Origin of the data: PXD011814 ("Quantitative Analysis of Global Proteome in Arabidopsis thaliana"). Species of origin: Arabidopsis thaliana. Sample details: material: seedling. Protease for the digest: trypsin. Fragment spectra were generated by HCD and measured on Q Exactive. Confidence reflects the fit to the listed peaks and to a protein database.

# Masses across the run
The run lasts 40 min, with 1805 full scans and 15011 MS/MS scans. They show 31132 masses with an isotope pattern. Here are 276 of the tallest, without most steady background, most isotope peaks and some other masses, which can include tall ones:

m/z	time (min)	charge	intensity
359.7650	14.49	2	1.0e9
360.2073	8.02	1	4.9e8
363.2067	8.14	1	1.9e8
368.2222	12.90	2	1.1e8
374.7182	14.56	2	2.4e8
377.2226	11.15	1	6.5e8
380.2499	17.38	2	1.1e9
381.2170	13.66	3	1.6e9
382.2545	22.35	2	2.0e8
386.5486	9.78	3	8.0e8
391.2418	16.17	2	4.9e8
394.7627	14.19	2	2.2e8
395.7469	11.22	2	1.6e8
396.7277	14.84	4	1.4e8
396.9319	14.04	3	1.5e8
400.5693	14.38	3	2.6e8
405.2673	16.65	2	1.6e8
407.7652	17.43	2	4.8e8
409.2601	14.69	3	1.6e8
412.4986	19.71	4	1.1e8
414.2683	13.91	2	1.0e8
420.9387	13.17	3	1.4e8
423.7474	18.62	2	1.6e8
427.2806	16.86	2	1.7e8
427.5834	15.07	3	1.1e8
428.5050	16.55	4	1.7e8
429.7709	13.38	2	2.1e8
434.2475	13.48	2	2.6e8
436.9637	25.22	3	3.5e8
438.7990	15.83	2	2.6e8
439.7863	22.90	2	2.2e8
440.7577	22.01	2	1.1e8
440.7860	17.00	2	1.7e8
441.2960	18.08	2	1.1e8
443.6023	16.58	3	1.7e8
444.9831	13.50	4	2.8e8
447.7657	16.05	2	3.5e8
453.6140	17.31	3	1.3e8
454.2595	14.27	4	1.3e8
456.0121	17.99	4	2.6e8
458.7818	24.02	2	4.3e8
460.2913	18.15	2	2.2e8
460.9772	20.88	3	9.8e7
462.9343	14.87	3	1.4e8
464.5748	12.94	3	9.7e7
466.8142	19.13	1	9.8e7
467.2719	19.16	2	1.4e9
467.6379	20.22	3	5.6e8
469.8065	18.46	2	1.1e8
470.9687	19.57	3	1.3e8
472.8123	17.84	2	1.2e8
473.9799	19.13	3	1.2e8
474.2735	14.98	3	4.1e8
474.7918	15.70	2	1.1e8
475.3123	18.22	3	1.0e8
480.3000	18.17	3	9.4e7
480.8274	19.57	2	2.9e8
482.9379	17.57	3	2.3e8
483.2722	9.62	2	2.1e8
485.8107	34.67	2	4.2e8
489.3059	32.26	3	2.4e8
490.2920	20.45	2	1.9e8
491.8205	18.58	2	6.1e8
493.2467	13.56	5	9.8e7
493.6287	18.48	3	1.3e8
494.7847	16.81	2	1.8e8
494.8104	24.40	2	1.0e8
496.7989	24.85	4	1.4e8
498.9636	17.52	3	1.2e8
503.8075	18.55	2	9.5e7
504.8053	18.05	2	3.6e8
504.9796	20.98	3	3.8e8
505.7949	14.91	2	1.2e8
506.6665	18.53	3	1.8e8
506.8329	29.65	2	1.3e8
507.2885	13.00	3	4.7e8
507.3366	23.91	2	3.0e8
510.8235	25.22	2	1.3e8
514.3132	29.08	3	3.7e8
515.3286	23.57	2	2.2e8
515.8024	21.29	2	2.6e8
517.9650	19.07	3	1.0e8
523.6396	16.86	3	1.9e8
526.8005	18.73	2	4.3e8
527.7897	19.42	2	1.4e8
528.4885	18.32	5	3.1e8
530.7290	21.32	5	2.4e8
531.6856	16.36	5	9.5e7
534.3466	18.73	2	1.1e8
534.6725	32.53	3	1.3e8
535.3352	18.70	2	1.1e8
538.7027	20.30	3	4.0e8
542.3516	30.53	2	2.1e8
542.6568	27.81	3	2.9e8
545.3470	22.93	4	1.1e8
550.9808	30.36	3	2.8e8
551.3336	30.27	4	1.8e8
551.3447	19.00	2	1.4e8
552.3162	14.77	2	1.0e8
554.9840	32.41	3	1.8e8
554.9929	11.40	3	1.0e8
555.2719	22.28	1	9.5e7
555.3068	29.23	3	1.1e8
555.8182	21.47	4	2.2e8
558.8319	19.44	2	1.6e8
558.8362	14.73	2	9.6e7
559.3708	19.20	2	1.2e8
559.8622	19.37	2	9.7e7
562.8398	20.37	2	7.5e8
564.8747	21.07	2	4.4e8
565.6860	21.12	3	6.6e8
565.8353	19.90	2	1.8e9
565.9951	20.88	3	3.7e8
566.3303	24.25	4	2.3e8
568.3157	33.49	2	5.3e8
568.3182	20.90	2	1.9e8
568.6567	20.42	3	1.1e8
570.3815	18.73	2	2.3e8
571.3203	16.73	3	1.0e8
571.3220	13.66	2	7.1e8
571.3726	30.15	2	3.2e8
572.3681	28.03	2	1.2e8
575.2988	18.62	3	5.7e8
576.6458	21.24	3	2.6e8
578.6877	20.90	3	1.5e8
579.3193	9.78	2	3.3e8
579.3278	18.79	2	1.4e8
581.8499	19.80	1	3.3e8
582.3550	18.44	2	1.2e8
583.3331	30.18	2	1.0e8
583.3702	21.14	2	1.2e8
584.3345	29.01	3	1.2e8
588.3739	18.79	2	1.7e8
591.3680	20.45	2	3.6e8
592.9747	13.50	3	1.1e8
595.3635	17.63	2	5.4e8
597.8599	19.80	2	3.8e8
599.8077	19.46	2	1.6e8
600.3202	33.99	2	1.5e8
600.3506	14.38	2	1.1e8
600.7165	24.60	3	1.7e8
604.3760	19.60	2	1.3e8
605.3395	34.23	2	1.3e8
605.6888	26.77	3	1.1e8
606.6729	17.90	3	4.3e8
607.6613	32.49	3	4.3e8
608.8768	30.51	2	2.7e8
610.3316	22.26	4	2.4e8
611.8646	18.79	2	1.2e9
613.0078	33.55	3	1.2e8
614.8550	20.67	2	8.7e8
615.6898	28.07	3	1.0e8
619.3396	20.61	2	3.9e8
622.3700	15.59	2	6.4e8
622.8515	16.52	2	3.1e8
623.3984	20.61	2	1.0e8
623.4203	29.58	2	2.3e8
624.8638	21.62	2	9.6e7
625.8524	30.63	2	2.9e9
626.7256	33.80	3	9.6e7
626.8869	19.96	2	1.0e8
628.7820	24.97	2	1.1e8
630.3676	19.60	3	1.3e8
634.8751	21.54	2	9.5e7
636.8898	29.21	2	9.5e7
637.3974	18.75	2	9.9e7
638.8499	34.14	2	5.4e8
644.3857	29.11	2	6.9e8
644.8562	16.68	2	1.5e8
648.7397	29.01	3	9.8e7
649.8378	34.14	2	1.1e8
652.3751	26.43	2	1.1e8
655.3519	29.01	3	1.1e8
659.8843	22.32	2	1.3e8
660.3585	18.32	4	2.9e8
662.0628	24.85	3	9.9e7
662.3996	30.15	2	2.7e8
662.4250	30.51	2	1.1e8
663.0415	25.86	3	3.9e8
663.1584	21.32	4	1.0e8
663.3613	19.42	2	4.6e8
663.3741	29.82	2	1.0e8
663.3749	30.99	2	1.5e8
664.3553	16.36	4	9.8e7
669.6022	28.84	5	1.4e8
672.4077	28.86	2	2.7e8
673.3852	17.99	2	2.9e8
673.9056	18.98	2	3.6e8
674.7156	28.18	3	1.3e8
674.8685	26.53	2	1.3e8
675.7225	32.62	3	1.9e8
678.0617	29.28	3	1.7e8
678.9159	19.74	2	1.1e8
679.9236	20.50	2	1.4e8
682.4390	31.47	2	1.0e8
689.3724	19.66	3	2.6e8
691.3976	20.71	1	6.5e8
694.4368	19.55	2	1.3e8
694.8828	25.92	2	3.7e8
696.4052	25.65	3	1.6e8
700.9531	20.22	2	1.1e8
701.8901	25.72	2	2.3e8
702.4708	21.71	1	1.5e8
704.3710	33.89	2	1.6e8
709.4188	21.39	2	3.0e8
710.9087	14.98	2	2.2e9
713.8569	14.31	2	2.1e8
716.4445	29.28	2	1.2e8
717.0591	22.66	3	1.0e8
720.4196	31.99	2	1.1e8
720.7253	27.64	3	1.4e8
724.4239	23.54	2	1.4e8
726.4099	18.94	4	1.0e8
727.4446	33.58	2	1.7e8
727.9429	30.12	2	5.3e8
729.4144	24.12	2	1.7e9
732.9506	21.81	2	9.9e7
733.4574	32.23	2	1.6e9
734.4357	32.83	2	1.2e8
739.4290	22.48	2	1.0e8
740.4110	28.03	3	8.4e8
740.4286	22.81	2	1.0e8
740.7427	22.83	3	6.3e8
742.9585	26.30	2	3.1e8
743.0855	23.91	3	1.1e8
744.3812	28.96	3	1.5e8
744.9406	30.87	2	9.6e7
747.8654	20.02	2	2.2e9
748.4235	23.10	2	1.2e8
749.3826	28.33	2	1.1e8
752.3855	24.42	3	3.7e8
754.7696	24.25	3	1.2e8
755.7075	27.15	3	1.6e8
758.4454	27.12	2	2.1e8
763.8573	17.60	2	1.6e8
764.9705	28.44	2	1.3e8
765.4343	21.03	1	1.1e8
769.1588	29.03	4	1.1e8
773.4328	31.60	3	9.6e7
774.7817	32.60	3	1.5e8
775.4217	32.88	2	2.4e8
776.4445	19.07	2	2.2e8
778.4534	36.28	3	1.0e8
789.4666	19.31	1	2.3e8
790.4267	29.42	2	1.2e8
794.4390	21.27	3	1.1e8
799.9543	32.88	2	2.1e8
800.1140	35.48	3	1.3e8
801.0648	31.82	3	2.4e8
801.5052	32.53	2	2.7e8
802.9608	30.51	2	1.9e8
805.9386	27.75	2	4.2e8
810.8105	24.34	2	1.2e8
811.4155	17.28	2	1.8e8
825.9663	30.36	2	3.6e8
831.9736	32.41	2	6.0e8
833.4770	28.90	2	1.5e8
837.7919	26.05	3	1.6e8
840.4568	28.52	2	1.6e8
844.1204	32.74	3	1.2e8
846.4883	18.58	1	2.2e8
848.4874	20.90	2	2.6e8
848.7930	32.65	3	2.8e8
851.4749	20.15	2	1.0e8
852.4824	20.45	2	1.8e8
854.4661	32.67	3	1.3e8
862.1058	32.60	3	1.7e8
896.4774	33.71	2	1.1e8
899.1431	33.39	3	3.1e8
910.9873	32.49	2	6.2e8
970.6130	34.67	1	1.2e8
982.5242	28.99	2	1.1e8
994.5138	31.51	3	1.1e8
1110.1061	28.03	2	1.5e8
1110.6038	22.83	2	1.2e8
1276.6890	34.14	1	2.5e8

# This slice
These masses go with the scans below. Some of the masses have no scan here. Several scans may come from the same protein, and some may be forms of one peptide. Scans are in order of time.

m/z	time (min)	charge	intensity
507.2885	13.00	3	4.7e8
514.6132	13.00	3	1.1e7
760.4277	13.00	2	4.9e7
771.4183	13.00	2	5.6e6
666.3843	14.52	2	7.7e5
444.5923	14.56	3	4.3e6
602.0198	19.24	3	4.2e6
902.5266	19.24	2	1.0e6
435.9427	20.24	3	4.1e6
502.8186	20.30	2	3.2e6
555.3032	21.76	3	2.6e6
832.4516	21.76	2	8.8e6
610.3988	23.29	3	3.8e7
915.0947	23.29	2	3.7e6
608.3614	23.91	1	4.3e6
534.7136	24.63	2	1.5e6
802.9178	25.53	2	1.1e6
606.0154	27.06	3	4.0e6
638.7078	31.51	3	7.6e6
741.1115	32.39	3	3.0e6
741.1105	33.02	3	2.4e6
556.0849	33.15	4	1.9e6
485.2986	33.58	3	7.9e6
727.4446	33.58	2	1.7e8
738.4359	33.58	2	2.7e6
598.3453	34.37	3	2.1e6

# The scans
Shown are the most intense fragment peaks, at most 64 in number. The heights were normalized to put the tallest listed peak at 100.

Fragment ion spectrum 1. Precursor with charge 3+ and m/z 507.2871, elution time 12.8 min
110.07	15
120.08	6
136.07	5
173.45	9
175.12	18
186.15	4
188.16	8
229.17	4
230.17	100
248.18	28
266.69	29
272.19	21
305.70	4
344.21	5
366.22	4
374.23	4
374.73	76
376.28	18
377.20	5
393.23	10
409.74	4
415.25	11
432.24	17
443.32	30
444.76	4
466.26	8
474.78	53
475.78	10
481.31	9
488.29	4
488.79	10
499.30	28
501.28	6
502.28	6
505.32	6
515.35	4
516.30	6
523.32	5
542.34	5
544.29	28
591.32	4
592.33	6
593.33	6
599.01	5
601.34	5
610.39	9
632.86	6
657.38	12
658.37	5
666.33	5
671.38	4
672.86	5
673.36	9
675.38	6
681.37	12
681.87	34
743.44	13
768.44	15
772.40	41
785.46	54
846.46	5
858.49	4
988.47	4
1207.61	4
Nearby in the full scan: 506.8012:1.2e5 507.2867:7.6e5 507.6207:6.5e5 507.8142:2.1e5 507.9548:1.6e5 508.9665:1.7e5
Sequences that fit: {"(tmt)-NAELDSEK(tmt)R": "99%"}
From: Chlorophyll a-b binding protein CP29.2, chloroplastic (LHCB4.2, Q9XF88) (or a close relative)
Fragment assignments:
175.12  y1
230.17  whole tag
266.69  y2 2+
344.21  b1
366.22  y4-NH3 2+
374.73  y4 2+
415.25  b2
432.24  y5 2+
488.79  y6 2+
501.28  precursor-H2O 3+
515.35  y2-NH3
516.30  a3
544.29  b3
657.38  b4
772.40  b5
846.46  y5-NH3
988.47  b7

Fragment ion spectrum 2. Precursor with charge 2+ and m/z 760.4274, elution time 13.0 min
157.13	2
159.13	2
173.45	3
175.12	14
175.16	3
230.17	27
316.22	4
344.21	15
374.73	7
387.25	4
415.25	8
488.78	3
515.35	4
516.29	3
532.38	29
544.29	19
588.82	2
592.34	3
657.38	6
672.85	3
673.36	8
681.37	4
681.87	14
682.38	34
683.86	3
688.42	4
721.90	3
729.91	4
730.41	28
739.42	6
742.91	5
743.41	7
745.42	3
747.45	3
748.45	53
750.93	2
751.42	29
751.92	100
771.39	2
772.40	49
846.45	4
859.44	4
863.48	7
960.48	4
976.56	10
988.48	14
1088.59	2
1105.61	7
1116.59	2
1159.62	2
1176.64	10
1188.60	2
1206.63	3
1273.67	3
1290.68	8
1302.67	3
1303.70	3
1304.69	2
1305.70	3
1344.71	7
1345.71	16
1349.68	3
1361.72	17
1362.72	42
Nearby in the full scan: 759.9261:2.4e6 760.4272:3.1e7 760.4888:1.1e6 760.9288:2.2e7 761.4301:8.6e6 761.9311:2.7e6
The same neutral mass as scan 1, at another charge and at about the same time. Shared peaks include scan 1's b2, b3, b4, b5, b7, y1, y4 2+ and y6 2+.
Sequences that fit: {"(tmt)-NAELDSEK(tmt)R": "99%"}
From: Chlorophyll a-b binding protein CP29.2, chloroplastic (LHCB4.2, Q9XF88) (or a close relative)
Fragment assignments:
175.12  y1
230.17  whole tag
316.22  a1
344.21  b1
374.73  y4 2+
387.25  a2
415.25  b2
488.78  y6 2+
515.35  y2-NH3
532.38  y2
544.29  b3
588.82  y8 2+
657.38  b4
673.36  b8 2+
748.45  y4
751.42  precursor-H2O 2+
751.92  precursor-NH3 2+
772.40  b5
846.45  y5-NH3
859.44  b6
863.48  y5
960.48  a7
976.56  y6
988.48  b7
1105.61  y7
1159.62  y8-NH3
1176.64  y8

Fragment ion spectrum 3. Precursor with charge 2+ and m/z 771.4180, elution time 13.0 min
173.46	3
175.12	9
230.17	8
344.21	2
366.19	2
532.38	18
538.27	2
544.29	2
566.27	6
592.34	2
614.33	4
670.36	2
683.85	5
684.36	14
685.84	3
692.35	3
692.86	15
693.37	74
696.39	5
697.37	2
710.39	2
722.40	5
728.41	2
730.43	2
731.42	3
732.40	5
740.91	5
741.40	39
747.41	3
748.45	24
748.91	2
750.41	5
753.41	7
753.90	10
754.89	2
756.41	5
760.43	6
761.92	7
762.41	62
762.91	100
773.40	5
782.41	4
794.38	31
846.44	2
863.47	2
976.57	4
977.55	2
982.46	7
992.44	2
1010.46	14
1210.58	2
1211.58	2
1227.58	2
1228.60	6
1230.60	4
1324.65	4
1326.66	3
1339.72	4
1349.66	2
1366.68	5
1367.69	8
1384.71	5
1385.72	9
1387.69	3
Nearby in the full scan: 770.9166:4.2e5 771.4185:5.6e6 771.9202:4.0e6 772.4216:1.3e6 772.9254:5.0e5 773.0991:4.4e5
Compared with scan 2, the neutral mass is about 21.98 Da heavier. Shared peaks include that scan's b1, y1, y2, y4, y5 and y6. Moved by the same mass, divided by the ion's charge: scan 2's b3 to 566.27, b5 to 794.38, b7 to 1010.46, b8 2+ to 684.36.
Sequences that fit: {"(tmt)-NAELDSEK(tmt)R + a sodium ion in place of a proton (+21.982 Da) (site open)": "90%"}
From: Chlorophyll a-b binding protein CP29.2, chloroplastic (LHCB4.2, Q9XF88) (or a close relative)
Fragment assignments:
175.12  y1
230.17  whole tag
344.21  b1
532.38  y2
538.27  a3
566.27  b3
684.36  b8 2+
730.43  y4-H2O
731.42  y4-NH3
748.45  y4
762.41  precursor-H2O 2+
762.91  precursor-NH3 2+
794.38  b5
846.44  y5-NH3
863.47  y5
976.57  y6
982.46  a7
992.44  b7-H2O
1010.46  b7

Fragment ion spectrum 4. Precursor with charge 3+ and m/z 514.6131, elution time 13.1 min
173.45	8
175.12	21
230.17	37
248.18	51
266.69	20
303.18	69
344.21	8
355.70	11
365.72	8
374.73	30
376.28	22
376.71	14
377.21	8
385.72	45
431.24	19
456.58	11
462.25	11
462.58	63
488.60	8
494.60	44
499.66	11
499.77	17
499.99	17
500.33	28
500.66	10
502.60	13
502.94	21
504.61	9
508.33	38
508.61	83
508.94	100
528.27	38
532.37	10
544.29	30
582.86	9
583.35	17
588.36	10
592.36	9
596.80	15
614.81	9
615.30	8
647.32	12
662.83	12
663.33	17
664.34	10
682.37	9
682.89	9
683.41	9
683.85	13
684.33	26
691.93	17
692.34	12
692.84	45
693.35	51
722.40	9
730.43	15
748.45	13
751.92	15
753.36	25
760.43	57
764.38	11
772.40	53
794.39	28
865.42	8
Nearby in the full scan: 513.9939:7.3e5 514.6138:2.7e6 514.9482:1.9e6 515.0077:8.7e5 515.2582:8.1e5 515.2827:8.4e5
Sequences that fit: no peptide assigned

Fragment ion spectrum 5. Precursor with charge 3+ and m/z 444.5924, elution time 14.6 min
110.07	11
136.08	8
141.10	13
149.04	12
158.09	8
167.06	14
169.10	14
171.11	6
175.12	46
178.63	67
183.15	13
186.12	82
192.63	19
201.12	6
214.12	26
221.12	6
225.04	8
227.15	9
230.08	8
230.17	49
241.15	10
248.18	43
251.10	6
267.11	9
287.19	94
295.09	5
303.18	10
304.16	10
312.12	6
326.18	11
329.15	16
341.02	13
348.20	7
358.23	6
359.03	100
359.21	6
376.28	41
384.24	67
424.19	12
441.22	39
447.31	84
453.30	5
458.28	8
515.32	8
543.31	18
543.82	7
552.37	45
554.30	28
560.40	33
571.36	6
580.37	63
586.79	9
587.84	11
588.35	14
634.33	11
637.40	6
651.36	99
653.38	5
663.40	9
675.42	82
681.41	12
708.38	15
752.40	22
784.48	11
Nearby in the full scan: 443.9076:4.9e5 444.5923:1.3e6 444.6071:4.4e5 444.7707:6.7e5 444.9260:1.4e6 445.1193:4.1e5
Sequences that fit: {"(tmt)-GPPVTPLHER": "99%"}
From: Ethanolamine-phosphate cytidylyltransferase (PECT1, Q9ZVI9)
Fragment assignments:
110.07  imm H
158.09  y1-NH3
175.12  y1
221.12  y3 2+
230.17  whole tag
287.19  b1
304.16  y2
326.18  y5 2+
348.20  internal PLH
384.24  b2
424.19  y3-NH3
441.22  y3
453.30  a3
552.37  a4
554.30  y4
580.37  b4
634.33  y5-NH3
651.36  y5
663.40  b5-H2O
681.41  b5
752.40  y6

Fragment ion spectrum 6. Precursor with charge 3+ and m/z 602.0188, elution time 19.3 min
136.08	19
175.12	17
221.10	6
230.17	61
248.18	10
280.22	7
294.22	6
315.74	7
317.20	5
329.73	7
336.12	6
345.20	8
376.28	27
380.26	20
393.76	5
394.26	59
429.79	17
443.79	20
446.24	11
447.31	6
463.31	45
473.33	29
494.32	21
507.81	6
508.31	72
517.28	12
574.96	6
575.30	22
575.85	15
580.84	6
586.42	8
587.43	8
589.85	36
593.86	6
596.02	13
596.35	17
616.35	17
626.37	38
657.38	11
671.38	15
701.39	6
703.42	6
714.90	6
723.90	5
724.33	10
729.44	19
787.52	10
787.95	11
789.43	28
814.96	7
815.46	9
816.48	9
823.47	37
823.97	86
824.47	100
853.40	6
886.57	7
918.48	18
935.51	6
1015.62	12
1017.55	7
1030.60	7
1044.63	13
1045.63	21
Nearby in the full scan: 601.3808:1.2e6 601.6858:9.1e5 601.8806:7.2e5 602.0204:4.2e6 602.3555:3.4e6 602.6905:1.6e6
Sequences that fit: {"(tmt)-K(tmt)AEVEYYSK(tmt)": "99%"}
From: Nodulin/glutamine synthase-like protein (NODGS, F4J9A0)
Fragment assignments:
136.08  imm Y
230.17  whole tag
294.22  b1 2+
329.73  b2 2+
376.28  y1
394.26  b3 2+
443.79  b4 2+
463.31  y2
508.31  b5 2+
580.84  b6-H2O 2+
587.43  b1
589.85  b6 2+
596.02  precursor-H2O 3+
596.35  precursor-H2O 3+ isotope
626.37  y3
671.38  b7 2+
714.90  b8 2+
789.43  y4
886.57  b4
918.48  y5
1015.62  b5
1017.55  y6
Probable co-eluting peptide: (tmt)-SEAVLPK(tmt), 2+, precursor 601.38. Ions: b2 446.24, y2 473.33, b3 517.28, y3 586.42, b4 616.35, b5 729.44

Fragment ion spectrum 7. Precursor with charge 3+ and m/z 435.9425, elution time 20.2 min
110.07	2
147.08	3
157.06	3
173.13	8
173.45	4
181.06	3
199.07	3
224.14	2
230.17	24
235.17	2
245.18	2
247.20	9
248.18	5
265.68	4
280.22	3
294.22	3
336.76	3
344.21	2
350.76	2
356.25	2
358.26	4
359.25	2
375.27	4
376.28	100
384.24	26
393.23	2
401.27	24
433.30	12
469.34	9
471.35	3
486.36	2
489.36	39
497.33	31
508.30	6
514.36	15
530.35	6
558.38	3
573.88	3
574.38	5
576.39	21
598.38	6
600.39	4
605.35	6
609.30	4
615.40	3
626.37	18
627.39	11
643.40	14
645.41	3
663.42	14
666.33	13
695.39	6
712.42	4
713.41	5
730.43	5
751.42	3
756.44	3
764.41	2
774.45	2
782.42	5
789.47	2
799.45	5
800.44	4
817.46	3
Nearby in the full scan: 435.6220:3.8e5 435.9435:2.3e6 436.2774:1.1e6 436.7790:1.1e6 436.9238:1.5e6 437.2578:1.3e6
Sequences that fit: {"(tmt)-SVNLSSLK(tmt)": "60%", "other": "40%"}
From: Truncated FRIGIDA (FRIGIDA, W8Q6F9), if the peptide is right
Fragment assignments:
230.17  whole tag
245.18  y2 2+
358.26  y1-H2O
359.25  y1-NH3
376.28  y1
471.35  y2-H2O
489.36  y2
558.38  y3-H2O
576.39  y3
615.40  a4
626.37  b4-NH3
643.40  b4
645.41  y4-H2O
663.42  y4
712.42  b5-H2O
713.41  b5-NH3
730.43  b5
789.47  a6
799.45  b6-H2O
800.44  b6-NH3
817.46  b6

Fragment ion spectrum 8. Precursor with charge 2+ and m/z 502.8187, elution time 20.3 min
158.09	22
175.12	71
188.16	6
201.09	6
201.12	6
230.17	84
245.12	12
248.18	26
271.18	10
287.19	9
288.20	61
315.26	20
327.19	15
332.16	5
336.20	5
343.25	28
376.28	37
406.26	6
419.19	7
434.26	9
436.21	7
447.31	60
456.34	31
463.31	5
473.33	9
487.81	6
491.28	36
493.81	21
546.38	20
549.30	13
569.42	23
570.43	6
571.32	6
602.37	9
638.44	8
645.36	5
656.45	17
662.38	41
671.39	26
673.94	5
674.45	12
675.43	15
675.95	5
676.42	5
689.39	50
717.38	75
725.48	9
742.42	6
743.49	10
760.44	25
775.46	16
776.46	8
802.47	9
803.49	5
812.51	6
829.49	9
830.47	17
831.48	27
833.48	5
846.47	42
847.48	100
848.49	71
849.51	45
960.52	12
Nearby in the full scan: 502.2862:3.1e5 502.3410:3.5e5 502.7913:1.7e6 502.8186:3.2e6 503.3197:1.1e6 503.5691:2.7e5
Sequences that fit: {"(tmt)-LLISSSR": "30%", "(tmt)-LILSSSR": "30%", "(tmt)-LLLSSSR": "30%"}
These differ only by I and L, which have the same mass.
From: Fructose-1,6-bisphosphatase 1, chloroplastic (CFBP1, P25851) (or a close relative)
Fragment assignments for the leading candidate:
158.09  y1-NH3
175.12  y1
230.17  whole tag
245.12  y2-NH3
315.26  a1
332.16  y3-NH3
343.25  b1
419.19  y4-NH3
436.21  y4
456.34  b2
493.81  precursor-H2O 2+
549.30  y5
569.42  b3
638.44  b4-H2O
645.36  y6-NH3
656.45  b4
662.38  y6
725.48  b5-H2O
743.49  b5
812.51  b6-H2O

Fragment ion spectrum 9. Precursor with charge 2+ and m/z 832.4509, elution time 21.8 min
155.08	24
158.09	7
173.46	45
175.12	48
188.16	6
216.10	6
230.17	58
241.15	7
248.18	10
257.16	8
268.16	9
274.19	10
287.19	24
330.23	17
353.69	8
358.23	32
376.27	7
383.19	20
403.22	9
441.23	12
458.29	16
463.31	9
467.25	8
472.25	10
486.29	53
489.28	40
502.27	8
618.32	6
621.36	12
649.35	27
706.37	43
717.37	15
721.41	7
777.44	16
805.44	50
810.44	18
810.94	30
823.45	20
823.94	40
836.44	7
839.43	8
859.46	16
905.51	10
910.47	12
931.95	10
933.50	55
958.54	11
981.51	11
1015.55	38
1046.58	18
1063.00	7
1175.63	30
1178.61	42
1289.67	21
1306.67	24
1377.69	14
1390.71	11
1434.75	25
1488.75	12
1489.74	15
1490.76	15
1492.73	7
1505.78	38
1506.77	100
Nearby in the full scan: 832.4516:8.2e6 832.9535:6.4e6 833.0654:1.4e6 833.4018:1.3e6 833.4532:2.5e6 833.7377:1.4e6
Sequences that fit: {"(tmt)-GAQYGVQLENTVR": "99%"}
From: Probable chalcone--flavanone isomerase 3 (CHI3, Q8VZW3)
Fragment assignments:
158.09  y1-NH3
175.12  y1
216.10  internal NT
230.17  whole tag
257.16  y2-NH3
274.19  y2
287.19  b1
330.23  a2
358.23  b2
458.29  a3
472.25  y4-NH3
486.29  b3
489.28  y4
618.32  y5
621.36  a4
649.35  b4
706.37  b5
777.44  a6
805.44  b6
823.45  precursor-H2O 2+
823.94  precursor-NH3 2+
859.46  y7
933.50  b7
958.54  y8
1015.55  y9
1046.58  b8
1175.63  b9
1178.61  y10
1289.67  b10
1306.67  y11
1377.69  y12
1390.71  b11

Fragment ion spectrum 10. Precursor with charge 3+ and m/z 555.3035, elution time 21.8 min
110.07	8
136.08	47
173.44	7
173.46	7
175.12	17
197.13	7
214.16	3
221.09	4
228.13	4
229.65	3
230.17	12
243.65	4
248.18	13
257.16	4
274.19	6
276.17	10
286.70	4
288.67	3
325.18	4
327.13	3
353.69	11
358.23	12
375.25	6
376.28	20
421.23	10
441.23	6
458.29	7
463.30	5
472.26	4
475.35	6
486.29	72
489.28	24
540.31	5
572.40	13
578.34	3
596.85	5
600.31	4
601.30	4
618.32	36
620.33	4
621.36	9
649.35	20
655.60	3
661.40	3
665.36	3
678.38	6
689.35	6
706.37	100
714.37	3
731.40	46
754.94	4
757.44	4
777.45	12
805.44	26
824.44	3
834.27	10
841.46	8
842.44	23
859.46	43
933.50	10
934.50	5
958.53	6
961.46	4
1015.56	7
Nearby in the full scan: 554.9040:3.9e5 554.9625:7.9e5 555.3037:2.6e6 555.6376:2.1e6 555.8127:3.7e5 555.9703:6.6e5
Same neutral mass as scan 9, in a different charge state and at about the same time. Recurring here: that scan's b7, y1, y2, y4, y5, y7, y8 and y9.
Sequences that fit: {"(tmt)-GAQYGVQLENTVR": "99%"}
From: Probable chalcone--flavanone isomerase 3 (CHI3, Q8VZW3)
Fragment assignments:
136.08  imm Y
175.12  y1
221.09  internal YG
228.13  internal VQ
230.17  whole tag
257.16  y2-NH3
274.19  y2
358.23  b2
421.23  y7-H2O 2+
458.29  a3
472.26  y4-NH3
486.29  b3
489.28  y4
600.31  y5-H2O
601.30  y5-NH3
618.32  y5
621.36  a4
649.35  b4
678.38  a5
689.35  y12 2+
706.37  b5
714.37  y6-NH3
731.40  y6
777.45  a6
805.44  b6
841.46  y7-H2O
842.44  y7-NH3
859.46  y7
933.50  b7
958.53  y8
1015.56  y9

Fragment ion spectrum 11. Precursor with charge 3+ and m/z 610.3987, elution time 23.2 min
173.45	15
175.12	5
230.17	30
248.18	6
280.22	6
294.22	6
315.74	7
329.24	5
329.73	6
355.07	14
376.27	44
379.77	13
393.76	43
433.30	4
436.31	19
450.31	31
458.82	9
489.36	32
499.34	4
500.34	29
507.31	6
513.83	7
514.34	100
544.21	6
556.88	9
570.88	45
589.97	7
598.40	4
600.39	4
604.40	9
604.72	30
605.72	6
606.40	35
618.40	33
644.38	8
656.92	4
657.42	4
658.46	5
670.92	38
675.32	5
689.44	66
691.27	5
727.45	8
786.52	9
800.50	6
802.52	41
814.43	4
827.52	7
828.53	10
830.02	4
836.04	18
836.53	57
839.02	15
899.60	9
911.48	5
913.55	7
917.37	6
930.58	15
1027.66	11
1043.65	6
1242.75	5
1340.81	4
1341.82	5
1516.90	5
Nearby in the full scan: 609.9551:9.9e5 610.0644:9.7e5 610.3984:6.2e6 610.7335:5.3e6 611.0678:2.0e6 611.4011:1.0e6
Sequences that fit: {"(tmt)-K(tmt)AQLQLAEIK(tmt)": "99%"}
From: Chlorophyll a-b binding protein CP29.2, chloroplastic (LHCB4.2, Q9XF88)
Fragment assignments:
230.17  whole tag
294.22  b1 2+
329.73  b2 2+
376.27  y1
393.76  b3 2+
450.31  b4 2+
489.36  y2
513.83  y7-NH3 2+
514.34  b5 2+
570.88  b6 2+
600.39  y3-H2O
604.40  precursor-H2O 3+
604.72  precursor-NH3 3+
606.40  b7 2+
618.40  y3
658.46  b2
670.92  b8 2+
689.44  y4
727.45  b9 2+
786.52  b3
802.52  y5
899.60  b4
913.55  y6-NH3
930.58  y6
1027.66  b5
1043.65  y7
1242.75  y9
1340.81  b8
1341.82  b8 isotope

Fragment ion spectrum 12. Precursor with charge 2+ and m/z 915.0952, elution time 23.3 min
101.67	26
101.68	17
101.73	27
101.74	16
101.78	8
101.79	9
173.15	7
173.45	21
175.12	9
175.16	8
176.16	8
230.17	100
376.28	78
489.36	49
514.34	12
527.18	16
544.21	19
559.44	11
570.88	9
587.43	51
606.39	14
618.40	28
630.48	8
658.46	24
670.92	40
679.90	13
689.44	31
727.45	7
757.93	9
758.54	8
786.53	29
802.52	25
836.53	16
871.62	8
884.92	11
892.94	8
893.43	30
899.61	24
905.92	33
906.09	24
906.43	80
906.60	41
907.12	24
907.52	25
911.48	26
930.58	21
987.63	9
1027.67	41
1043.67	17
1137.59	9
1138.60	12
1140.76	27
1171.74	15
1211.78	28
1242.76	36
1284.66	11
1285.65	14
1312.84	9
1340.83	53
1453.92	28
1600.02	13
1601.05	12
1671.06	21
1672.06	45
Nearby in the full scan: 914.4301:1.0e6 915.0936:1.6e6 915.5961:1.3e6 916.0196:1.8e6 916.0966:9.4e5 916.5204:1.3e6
Same neutral mass as scan 11, in a different charge state and at about the same time. Shared peaks include that scan's y1, y2, y3, y4, y5, y6, y7 and y9.
Sequences that fit: {"(tmt)-K(tmt)AQLQLAEIK(tmt)": "99%"}
From: Chlorophyll a-b binding protein CP29.2, chloroplastic (LHCB4.2, Q9XF88)
Fragment assignments:
230.17  whole tag
376.28  y1
489.36  y2
514.34  b5 2+
559.44  a1
570.88  b6 2+
587.43  b1
606.39  b7 2+
618.40  y3
630.48  a2
658.46  b2
670.92  b8 2+
689.44  y4
727.45  b9 2+
758.54  a3
786.53  b3
802.52  y5
871.62  a4
899.61  b4
906.09  precursor-H2O 2+
906.60  precursor-NH3 2+
930.58  y6
1027.67  b5
1043.67  y7
1140.76  b6
1171.74  y8
1211.78  b7
1242.76  y9
1312.84  a8
1340.83  b8
1453.92  b9

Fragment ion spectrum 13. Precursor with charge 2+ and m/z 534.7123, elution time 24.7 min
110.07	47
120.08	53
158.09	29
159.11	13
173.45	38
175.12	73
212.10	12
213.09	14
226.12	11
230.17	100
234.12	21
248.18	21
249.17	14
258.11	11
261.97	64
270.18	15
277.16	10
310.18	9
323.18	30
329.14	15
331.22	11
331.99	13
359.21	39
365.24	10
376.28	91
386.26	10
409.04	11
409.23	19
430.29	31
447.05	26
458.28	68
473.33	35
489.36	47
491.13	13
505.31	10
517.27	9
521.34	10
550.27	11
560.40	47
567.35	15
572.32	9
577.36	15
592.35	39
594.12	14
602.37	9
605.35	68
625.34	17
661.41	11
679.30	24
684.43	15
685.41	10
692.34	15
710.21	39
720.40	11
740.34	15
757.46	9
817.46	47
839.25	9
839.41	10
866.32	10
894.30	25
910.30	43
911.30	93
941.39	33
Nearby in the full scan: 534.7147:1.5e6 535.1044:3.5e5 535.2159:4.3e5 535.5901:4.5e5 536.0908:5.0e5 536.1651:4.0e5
Sequences that fit: none found

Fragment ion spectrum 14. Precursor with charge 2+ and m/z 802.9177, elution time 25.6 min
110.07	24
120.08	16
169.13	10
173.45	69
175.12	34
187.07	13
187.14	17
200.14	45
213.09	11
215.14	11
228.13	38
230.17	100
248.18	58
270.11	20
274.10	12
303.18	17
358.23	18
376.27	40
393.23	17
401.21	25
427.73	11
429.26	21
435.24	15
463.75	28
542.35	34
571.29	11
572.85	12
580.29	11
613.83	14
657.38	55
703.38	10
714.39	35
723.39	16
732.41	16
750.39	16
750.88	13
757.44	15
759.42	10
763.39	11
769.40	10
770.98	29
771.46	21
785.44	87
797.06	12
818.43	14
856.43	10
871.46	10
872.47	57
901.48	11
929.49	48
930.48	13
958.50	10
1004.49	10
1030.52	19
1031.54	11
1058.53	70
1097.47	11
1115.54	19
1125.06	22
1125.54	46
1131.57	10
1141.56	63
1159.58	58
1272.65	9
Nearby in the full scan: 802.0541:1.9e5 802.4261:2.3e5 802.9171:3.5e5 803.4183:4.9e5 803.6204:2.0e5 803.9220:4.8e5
Sequences that fit: {"(tmt)-QALDGASGETINLS": "99%"}
From: YTH domain-containing protein ECT1 (ECT1, Q3MK94)
Fragment assignments:
230.17  whole tag
274.10  internal SGE
358.23  b1
429.26  b2
542.35  b3
657.38  b4
714.39  b5
757.44  a6
785.44  b6
872.47  b7
929.49  b8
1058.53  b9
1141.56  b10-H2O
1159.58  b10
1272.65  b11

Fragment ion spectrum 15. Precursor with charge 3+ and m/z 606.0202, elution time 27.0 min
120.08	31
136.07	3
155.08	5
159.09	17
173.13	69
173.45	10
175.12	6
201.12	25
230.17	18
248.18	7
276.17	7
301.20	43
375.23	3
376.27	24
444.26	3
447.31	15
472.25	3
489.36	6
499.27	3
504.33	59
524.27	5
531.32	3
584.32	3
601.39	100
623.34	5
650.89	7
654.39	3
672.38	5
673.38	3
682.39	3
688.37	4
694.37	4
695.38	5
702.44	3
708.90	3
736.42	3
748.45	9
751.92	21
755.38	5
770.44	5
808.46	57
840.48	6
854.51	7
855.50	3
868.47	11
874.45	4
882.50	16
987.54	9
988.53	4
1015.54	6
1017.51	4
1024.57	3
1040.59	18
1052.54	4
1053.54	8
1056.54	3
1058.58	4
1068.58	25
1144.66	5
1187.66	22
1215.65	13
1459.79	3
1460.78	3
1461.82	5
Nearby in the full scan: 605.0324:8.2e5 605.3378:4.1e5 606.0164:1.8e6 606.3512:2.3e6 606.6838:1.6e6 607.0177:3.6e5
Sequences that fit: {"TVISDRPLWFPGAK(tmt)": "90%"}
From: Chlorophyll a-b binding protein CP29.2, chloroplastic (LHCB4.2, Q9XF88)
Fragment assignments:
120.08  imm F
155.08  internal PG
159.09  imm W
173.13  a2
201.12  b2
230.17  whole tag
301.20  y4 2+
376.27  y1
447.31  y2
504.33  y3
601.39  y4
650.89  y9 2+
748.45  y5
751.92  y11 2+
808.46  y12 2+
854.51  a8
882.50  b8
1040.59  a9
1068.58  b9
1187.66  a10
1215.65  b10

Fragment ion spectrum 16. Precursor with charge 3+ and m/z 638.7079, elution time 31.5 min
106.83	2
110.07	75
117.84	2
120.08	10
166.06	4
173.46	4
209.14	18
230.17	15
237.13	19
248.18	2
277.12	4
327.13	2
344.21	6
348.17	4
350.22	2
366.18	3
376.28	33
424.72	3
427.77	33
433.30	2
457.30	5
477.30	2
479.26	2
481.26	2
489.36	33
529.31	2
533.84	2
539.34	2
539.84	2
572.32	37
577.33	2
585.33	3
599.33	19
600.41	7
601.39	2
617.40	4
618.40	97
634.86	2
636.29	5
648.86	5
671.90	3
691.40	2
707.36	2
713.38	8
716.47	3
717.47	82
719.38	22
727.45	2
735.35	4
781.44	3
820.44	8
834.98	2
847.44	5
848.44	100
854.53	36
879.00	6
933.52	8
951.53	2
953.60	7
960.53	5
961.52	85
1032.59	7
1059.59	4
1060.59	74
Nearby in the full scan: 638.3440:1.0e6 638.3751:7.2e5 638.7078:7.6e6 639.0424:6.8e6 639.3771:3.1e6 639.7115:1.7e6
Sequences that fit: {"(tmt)-NLDFELVHVELK(tmt)": "99%"}
From: Glutathione S-transferase F2 (GSTF2, P46422) (or a close relative)
Fragment assignments:
110.07  imm H
120.08  imm F
209.14  internal VH-CO
230.17  whole tag
237.13  internal VH
277.12  internal FE
344.21  b1
348.17  internal HVE-H2O
350.22  internal LVH
366.18  internal HVE
376.28  y1
427.77  y5 2+
457.30  b2
477.30  y6 2+
479.26  internal ELVH
489.36  y2
533.84  y7 2+
572.32  b3
599.33  b8 2+
618.40  y3
648.86  b9 2+
671.90  y9 2+
713.38  b10 2+
717.47  y4
820.44  a5
848.44  b5
854.53  y5
933.52  a6
953.60  y6
961.52  b6
1032.59  a7
1060.59  b7

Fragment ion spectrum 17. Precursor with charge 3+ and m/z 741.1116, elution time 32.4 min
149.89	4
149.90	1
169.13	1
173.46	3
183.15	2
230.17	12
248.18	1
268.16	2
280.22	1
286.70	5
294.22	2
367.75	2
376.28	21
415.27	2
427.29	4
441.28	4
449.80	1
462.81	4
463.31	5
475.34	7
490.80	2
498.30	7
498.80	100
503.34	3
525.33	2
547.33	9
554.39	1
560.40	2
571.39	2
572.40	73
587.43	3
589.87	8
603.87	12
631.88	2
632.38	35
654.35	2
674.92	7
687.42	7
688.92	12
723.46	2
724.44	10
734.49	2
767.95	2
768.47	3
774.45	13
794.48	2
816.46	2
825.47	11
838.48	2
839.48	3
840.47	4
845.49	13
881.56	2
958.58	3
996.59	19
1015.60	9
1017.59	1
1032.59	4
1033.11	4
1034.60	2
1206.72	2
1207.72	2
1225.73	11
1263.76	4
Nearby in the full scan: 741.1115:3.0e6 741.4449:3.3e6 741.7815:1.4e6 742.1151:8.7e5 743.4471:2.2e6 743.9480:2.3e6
Sequences that fit: {"(tmt)-K(tmt)FFDPLGLASDPVK(tmt)": "99%"}
From: Chlorophyll a-b binding protein CP29.2, chloroplastic (LHCB4.2, Q9XF88)
Fragment assignments:
230.17  whole tag
268.16  internal PLG
286.70  y3 2+
294.22  b1 2+
367.75  b2 2+
376.28  y1
441.28  b3 2+
475.34  y2
498.80  b4 2+
547.33  b5 2+
554.39  y3-H2O
572.40  y3
587.43  b1
603.87  b6 2+
632.38  b7 2+
687.42  y4
688.92  b8 2+
724.44  b9 2+
734.49  b2
767.95  b10 2+
774.45  y5
816.46  b11-H2O 2+
825.47  b11 2+
845.49  y6
881.56  b3
958.58  y7
996.59  b4
1015.60  y8
1206.72  b6
1207.72  y10-H2O
1225.73  y10
1263.76  b7

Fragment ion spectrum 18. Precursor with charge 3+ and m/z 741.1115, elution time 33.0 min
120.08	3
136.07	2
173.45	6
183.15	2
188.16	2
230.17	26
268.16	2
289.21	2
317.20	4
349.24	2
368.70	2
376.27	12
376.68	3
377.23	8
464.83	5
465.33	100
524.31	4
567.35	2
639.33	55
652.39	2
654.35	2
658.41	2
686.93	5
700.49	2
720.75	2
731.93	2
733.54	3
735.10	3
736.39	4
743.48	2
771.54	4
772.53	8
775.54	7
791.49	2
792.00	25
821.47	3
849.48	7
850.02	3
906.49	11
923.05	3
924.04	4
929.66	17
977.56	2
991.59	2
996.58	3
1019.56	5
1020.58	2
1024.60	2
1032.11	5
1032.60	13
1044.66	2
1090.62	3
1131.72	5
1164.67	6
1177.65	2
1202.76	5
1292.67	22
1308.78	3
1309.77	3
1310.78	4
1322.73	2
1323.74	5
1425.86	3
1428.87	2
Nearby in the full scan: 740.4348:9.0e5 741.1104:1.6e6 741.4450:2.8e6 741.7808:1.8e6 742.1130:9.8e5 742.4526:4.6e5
Sequences that fit: {"(tmt)-FFDPLGLASDPVK(tmt)K(tmt)": "99%"}
From: Chlorophyll a-b binding protein CP29.2, chloroplastic (LHCB4.2, Q9XF88)
Fragment assignments:
120.08  imm F
230.17  whole tag
268.16  internal PLG
349.24  a1
376.27  y1
377.23  b1
465.33  y4 2+
524.31  b2
639.33  b3
658.41  y8 2+
686.93  y9 2+
733.54  y2
735.10  precursor-H2O 3+
736.39  b4
743.48  y10 2+
792.00  y11 2+
821.47  a5
849.48  b5
906.49  b6
923.05  y13 2+
929.66  y4
1019.56  b7
1044.66  y5
1090.62  b8
1131.72  y6
1177.65  b9
1202.76  y7
1292.67  b10

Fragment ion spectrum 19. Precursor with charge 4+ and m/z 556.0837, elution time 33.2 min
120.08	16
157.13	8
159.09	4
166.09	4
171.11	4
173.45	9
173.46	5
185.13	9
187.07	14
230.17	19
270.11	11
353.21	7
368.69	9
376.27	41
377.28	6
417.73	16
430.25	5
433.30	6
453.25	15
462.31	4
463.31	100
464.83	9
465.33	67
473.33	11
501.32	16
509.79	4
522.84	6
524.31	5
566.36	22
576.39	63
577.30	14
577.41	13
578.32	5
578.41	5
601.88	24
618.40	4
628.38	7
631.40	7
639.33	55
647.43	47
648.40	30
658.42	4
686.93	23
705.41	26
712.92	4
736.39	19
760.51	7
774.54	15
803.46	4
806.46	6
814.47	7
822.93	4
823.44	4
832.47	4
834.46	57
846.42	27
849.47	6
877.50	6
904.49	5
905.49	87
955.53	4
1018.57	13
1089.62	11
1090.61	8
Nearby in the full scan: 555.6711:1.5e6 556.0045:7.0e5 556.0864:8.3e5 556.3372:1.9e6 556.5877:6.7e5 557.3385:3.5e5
The same neutral mass as scan 18, at another charge and at about the same time. Recurring here: scan 18's b3, b4, b5, b8, y1, y4 2+, y8 2+ and y9 2+.
Sequences that fit: {"(tmt)-FFDPLGLASDPVK(tmt)K(tmt)": "99%"}
From: Chlorophyll a-b binding protein CP29.2, chloroplastic (LHCB4.2, Q9XF88)
Fragment assignments:
120.08  imm F
230.17  whole tag
376.27  y1
465.33  y4 2+
522.84  y5 2+
524.31  b2
566.36  y6 2+
601.88  y7 2+
639.33  b3
658.42  y8 2+
686.93  y9 2+
736.39  b4
849.47  b5
1090.61  b8

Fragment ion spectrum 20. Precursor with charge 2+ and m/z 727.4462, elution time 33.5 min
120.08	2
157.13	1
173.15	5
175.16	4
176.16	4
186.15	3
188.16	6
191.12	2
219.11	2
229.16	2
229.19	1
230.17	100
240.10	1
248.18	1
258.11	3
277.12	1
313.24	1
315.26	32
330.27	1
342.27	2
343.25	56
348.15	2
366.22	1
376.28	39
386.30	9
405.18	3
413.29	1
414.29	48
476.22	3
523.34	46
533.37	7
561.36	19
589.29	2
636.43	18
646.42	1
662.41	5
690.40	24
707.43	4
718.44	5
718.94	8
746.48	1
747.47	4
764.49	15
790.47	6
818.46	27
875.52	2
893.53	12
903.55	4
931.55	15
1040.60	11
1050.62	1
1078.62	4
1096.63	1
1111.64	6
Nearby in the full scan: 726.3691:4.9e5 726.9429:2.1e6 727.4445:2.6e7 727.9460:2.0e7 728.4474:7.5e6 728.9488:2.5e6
Sequences that fit: {"(tmt)-LAFEQIFK(tmt)": "99%"}
From: Glutathione S-transferase F2 (GSTF2, P46422)
Fragment assignments:
120.08  imm F
191.12  internal AF-CO
219.11  internal AF
230.17  whole tag
240.10  internal EQ-H2O
258.11  internal EQ
277.12  internal FE
315.26  a1
343.25  b1
348.15  internal AFE
376.28  y1
386.30  a2
405.18  internal FEQ
414.29  b2
476.22  internal AFEQ
523.34  y2
533.37  a3
561.36  b3
636.43  y3
662.41  a4
690.40  b4
718.44  precursor-H2O 2+
718.94  precursor-NH3 2+
746.48  y4-H2O
747.47  y4-NH3
764.49  y4
790.47  a5
818.46  b5
875.52  y5-H2O
893.53  y5
903.55  a6
931.55  b6
1040.60  y6
1050.62  a7
1078.62  b7
1111.64  y7

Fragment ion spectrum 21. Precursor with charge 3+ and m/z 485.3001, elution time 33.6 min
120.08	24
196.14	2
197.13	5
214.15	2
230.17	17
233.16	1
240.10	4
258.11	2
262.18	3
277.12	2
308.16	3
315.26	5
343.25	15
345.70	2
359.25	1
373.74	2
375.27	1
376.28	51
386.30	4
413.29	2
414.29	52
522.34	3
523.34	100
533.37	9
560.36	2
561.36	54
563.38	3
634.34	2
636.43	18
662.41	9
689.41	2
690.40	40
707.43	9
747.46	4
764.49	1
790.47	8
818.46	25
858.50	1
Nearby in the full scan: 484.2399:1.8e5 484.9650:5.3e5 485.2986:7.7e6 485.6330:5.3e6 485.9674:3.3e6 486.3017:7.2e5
Same neutral mass as scan 20, at another charge and at about the same time. Shared peaks include that scan's b2, b3, b4, b5, y1, y2, y3 and y4.
Sequences that fit: {"(tmt)-LAFEQIFK(tmt)": "99%"}
From: Glutathione S-transferase F2 (GSTF2, P46422)
Fragment assignments:
120.08  imm F
230.17  whole tag
240.10  internal EQ-H2O
258.11  internal EQ
262.18  y2 2+
277.12  internal FE
315.26  a1
343.25  b1
359.25  y1-NH3
376.28  y1
386.30  a2
414.29  b2
523.34  y2
533.37  a3
561.36  b3
636.43  y3
662.41  a4
690.40  b4
747.46  y4-NH3
764.49  y4
790.47  a5
818.46  b5

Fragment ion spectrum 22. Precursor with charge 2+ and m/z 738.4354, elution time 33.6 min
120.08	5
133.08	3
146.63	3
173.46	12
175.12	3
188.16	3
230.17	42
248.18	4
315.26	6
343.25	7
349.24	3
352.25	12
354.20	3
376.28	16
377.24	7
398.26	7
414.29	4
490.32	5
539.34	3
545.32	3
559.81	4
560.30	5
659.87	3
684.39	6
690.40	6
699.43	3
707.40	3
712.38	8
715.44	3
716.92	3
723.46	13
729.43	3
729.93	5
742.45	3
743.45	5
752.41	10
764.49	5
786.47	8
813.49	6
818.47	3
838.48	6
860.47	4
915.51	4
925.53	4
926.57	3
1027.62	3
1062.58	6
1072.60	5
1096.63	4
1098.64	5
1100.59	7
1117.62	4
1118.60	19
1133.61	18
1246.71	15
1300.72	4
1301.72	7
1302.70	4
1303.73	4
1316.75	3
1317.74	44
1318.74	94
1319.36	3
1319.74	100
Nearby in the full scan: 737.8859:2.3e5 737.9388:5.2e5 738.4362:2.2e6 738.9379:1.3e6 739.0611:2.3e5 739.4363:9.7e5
Sequences that fit: no peptide assigned

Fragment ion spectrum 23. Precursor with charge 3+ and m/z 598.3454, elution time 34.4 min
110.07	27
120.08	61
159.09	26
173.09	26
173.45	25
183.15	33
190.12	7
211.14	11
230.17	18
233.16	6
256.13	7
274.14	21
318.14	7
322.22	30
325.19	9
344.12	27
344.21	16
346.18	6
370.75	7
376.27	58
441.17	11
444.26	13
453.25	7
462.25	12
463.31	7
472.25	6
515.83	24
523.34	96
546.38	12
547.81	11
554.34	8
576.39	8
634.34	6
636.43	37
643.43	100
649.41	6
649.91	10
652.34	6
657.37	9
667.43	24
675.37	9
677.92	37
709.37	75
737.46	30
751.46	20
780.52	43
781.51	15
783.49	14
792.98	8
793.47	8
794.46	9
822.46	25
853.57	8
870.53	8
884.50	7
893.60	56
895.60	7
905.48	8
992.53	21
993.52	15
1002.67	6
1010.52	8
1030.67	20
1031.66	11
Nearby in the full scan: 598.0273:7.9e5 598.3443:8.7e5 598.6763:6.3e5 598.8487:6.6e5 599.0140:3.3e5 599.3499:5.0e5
Sequences that fit: {"(tmt)-YATSGITSFLFK(tmt)": "99%"}
From: aspartyl aminopeptidase (AT9943_LOCUS18332, A0A7G2F5U0)
Fragment assignments:
120.08  imm F
230.17  whole tag
376.27  y1
523.34  y2
634.34  b4-H2O
636.43  y3
652.34  b4
709.37  b5
783.49  y4
794.46  a6
822.46  b6
870.53  y5
905.48  b7-H2O
992.53  b8-H2O
1010.52  b8

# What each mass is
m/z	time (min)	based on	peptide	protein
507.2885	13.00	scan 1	(tmt)-NAELDSEK(tmt)R	LHCB4.2 (or a close relative)
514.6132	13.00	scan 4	no label	-
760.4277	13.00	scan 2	(tmt)-NAELDSEK(tmt)R	LHCB4.2 (or a close relative)
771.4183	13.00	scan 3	(tmt)-NAELDSEK(tmt)R and a sodium ion in place of a proton (+21.982 Da), position not fixed by the fragments	LHCB4.2 (or a close relative)
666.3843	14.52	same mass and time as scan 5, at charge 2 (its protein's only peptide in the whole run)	(tmt)-GPPVTPLHER	PECT1 (rests on one peptide)
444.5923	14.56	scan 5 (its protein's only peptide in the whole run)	(tmt)-GPPVTPLHER	PECT1 (rests on one peptide)
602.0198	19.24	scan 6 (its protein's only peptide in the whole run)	(tmt)-K(tmt)AEVEYYSK(tmt)	NODGS (rests on one peptide)
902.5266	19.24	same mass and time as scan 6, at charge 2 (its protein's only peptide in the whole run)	(tmt)-K(tmt)AEVEYYSK(tmt)	NODGS (rests on one peptide)
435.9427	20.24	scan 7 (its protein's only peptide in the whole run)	(tmt)-SVNLSSLK(tmt) (uncertain)	FRIGIDA, if the peptide is right (rests on one peptide)
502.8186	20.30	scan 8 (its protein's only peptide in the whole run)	(tmt)-LLISSSR (I or L uncertain)	CFBP1 (or a close relative) (rests on one peptide)
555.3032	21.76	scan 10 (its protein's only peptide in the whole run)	(tmt)-GAQYGVQLENTVR	CHI3 (rests on one peptide)
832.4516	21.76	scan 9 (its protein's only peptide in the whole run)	(tmt)-GAQYGVQLENTVR	CHI3 (rests on one peptide)
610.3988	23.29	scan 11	(tmt)-K(tmt)AQLQLAEIK(tmt)	LHCB4.2
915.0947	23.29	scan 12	(tmt)-K(tmt)AQLQLAEIK(tmt)	LHCB4.2
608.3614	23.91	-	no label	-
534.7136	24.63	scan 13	no label	-
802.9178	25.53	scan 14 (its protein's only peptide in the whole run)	(tmt)-QALDGASGETINLS	ECT1 (rests on one peptide)
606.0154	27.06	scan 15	TVISDRPLWFPGAK(tmt)	LHCB4.2
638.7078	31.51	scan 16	(tmt)-NLDFELVHVELK(tmt)	GSTF2 (or a close relative)
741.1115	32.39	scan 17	(tmt)-K(tmt)FFDPLGLASDPVK(tmt)	LHCB4.2
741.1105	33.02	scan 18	(tmt)-FFDPLGLASDPVK(tmt)K(tmt)	LHCB4.2
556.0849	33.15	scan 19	(tmt)-FFDPLGLASDPVK(tmt)K(tmt)	LHCB4.2
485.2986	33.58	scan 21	(tmt)-LAFEQIFK(tmt)	GSTF2
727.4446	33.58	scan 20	(tmt)-LAFEQIFK(tmt)	GSTF2
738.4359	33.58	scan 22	no label	-
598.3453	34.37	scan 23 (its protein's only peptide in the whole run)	(tmt)-YATSGITSFLFK(tmt)	aspartyl aminopeptidase (A0A7G2F5U0) (rests on one peptide)

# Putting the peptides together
- Scans 1, 2, 3, 11, 12, 15, 17, 18 and 19: 5 peptides of Chlorophyll a-b binding protein CP29.2, chloroplastic (LHCB4.2, Q9XF88). These scans cover residues 47-60, 204-212 and 218-241 of its 287 residues. 1 of the peptides could also come from a close relative.
- Scans 16, 20 and 21: 2 peptides of Glutathione S-transferase F2 (GSTF2, P46422). These scans cover residues 26-37 and 118-125 of its 212 residues. 1 of the peptides could also come from a close relative.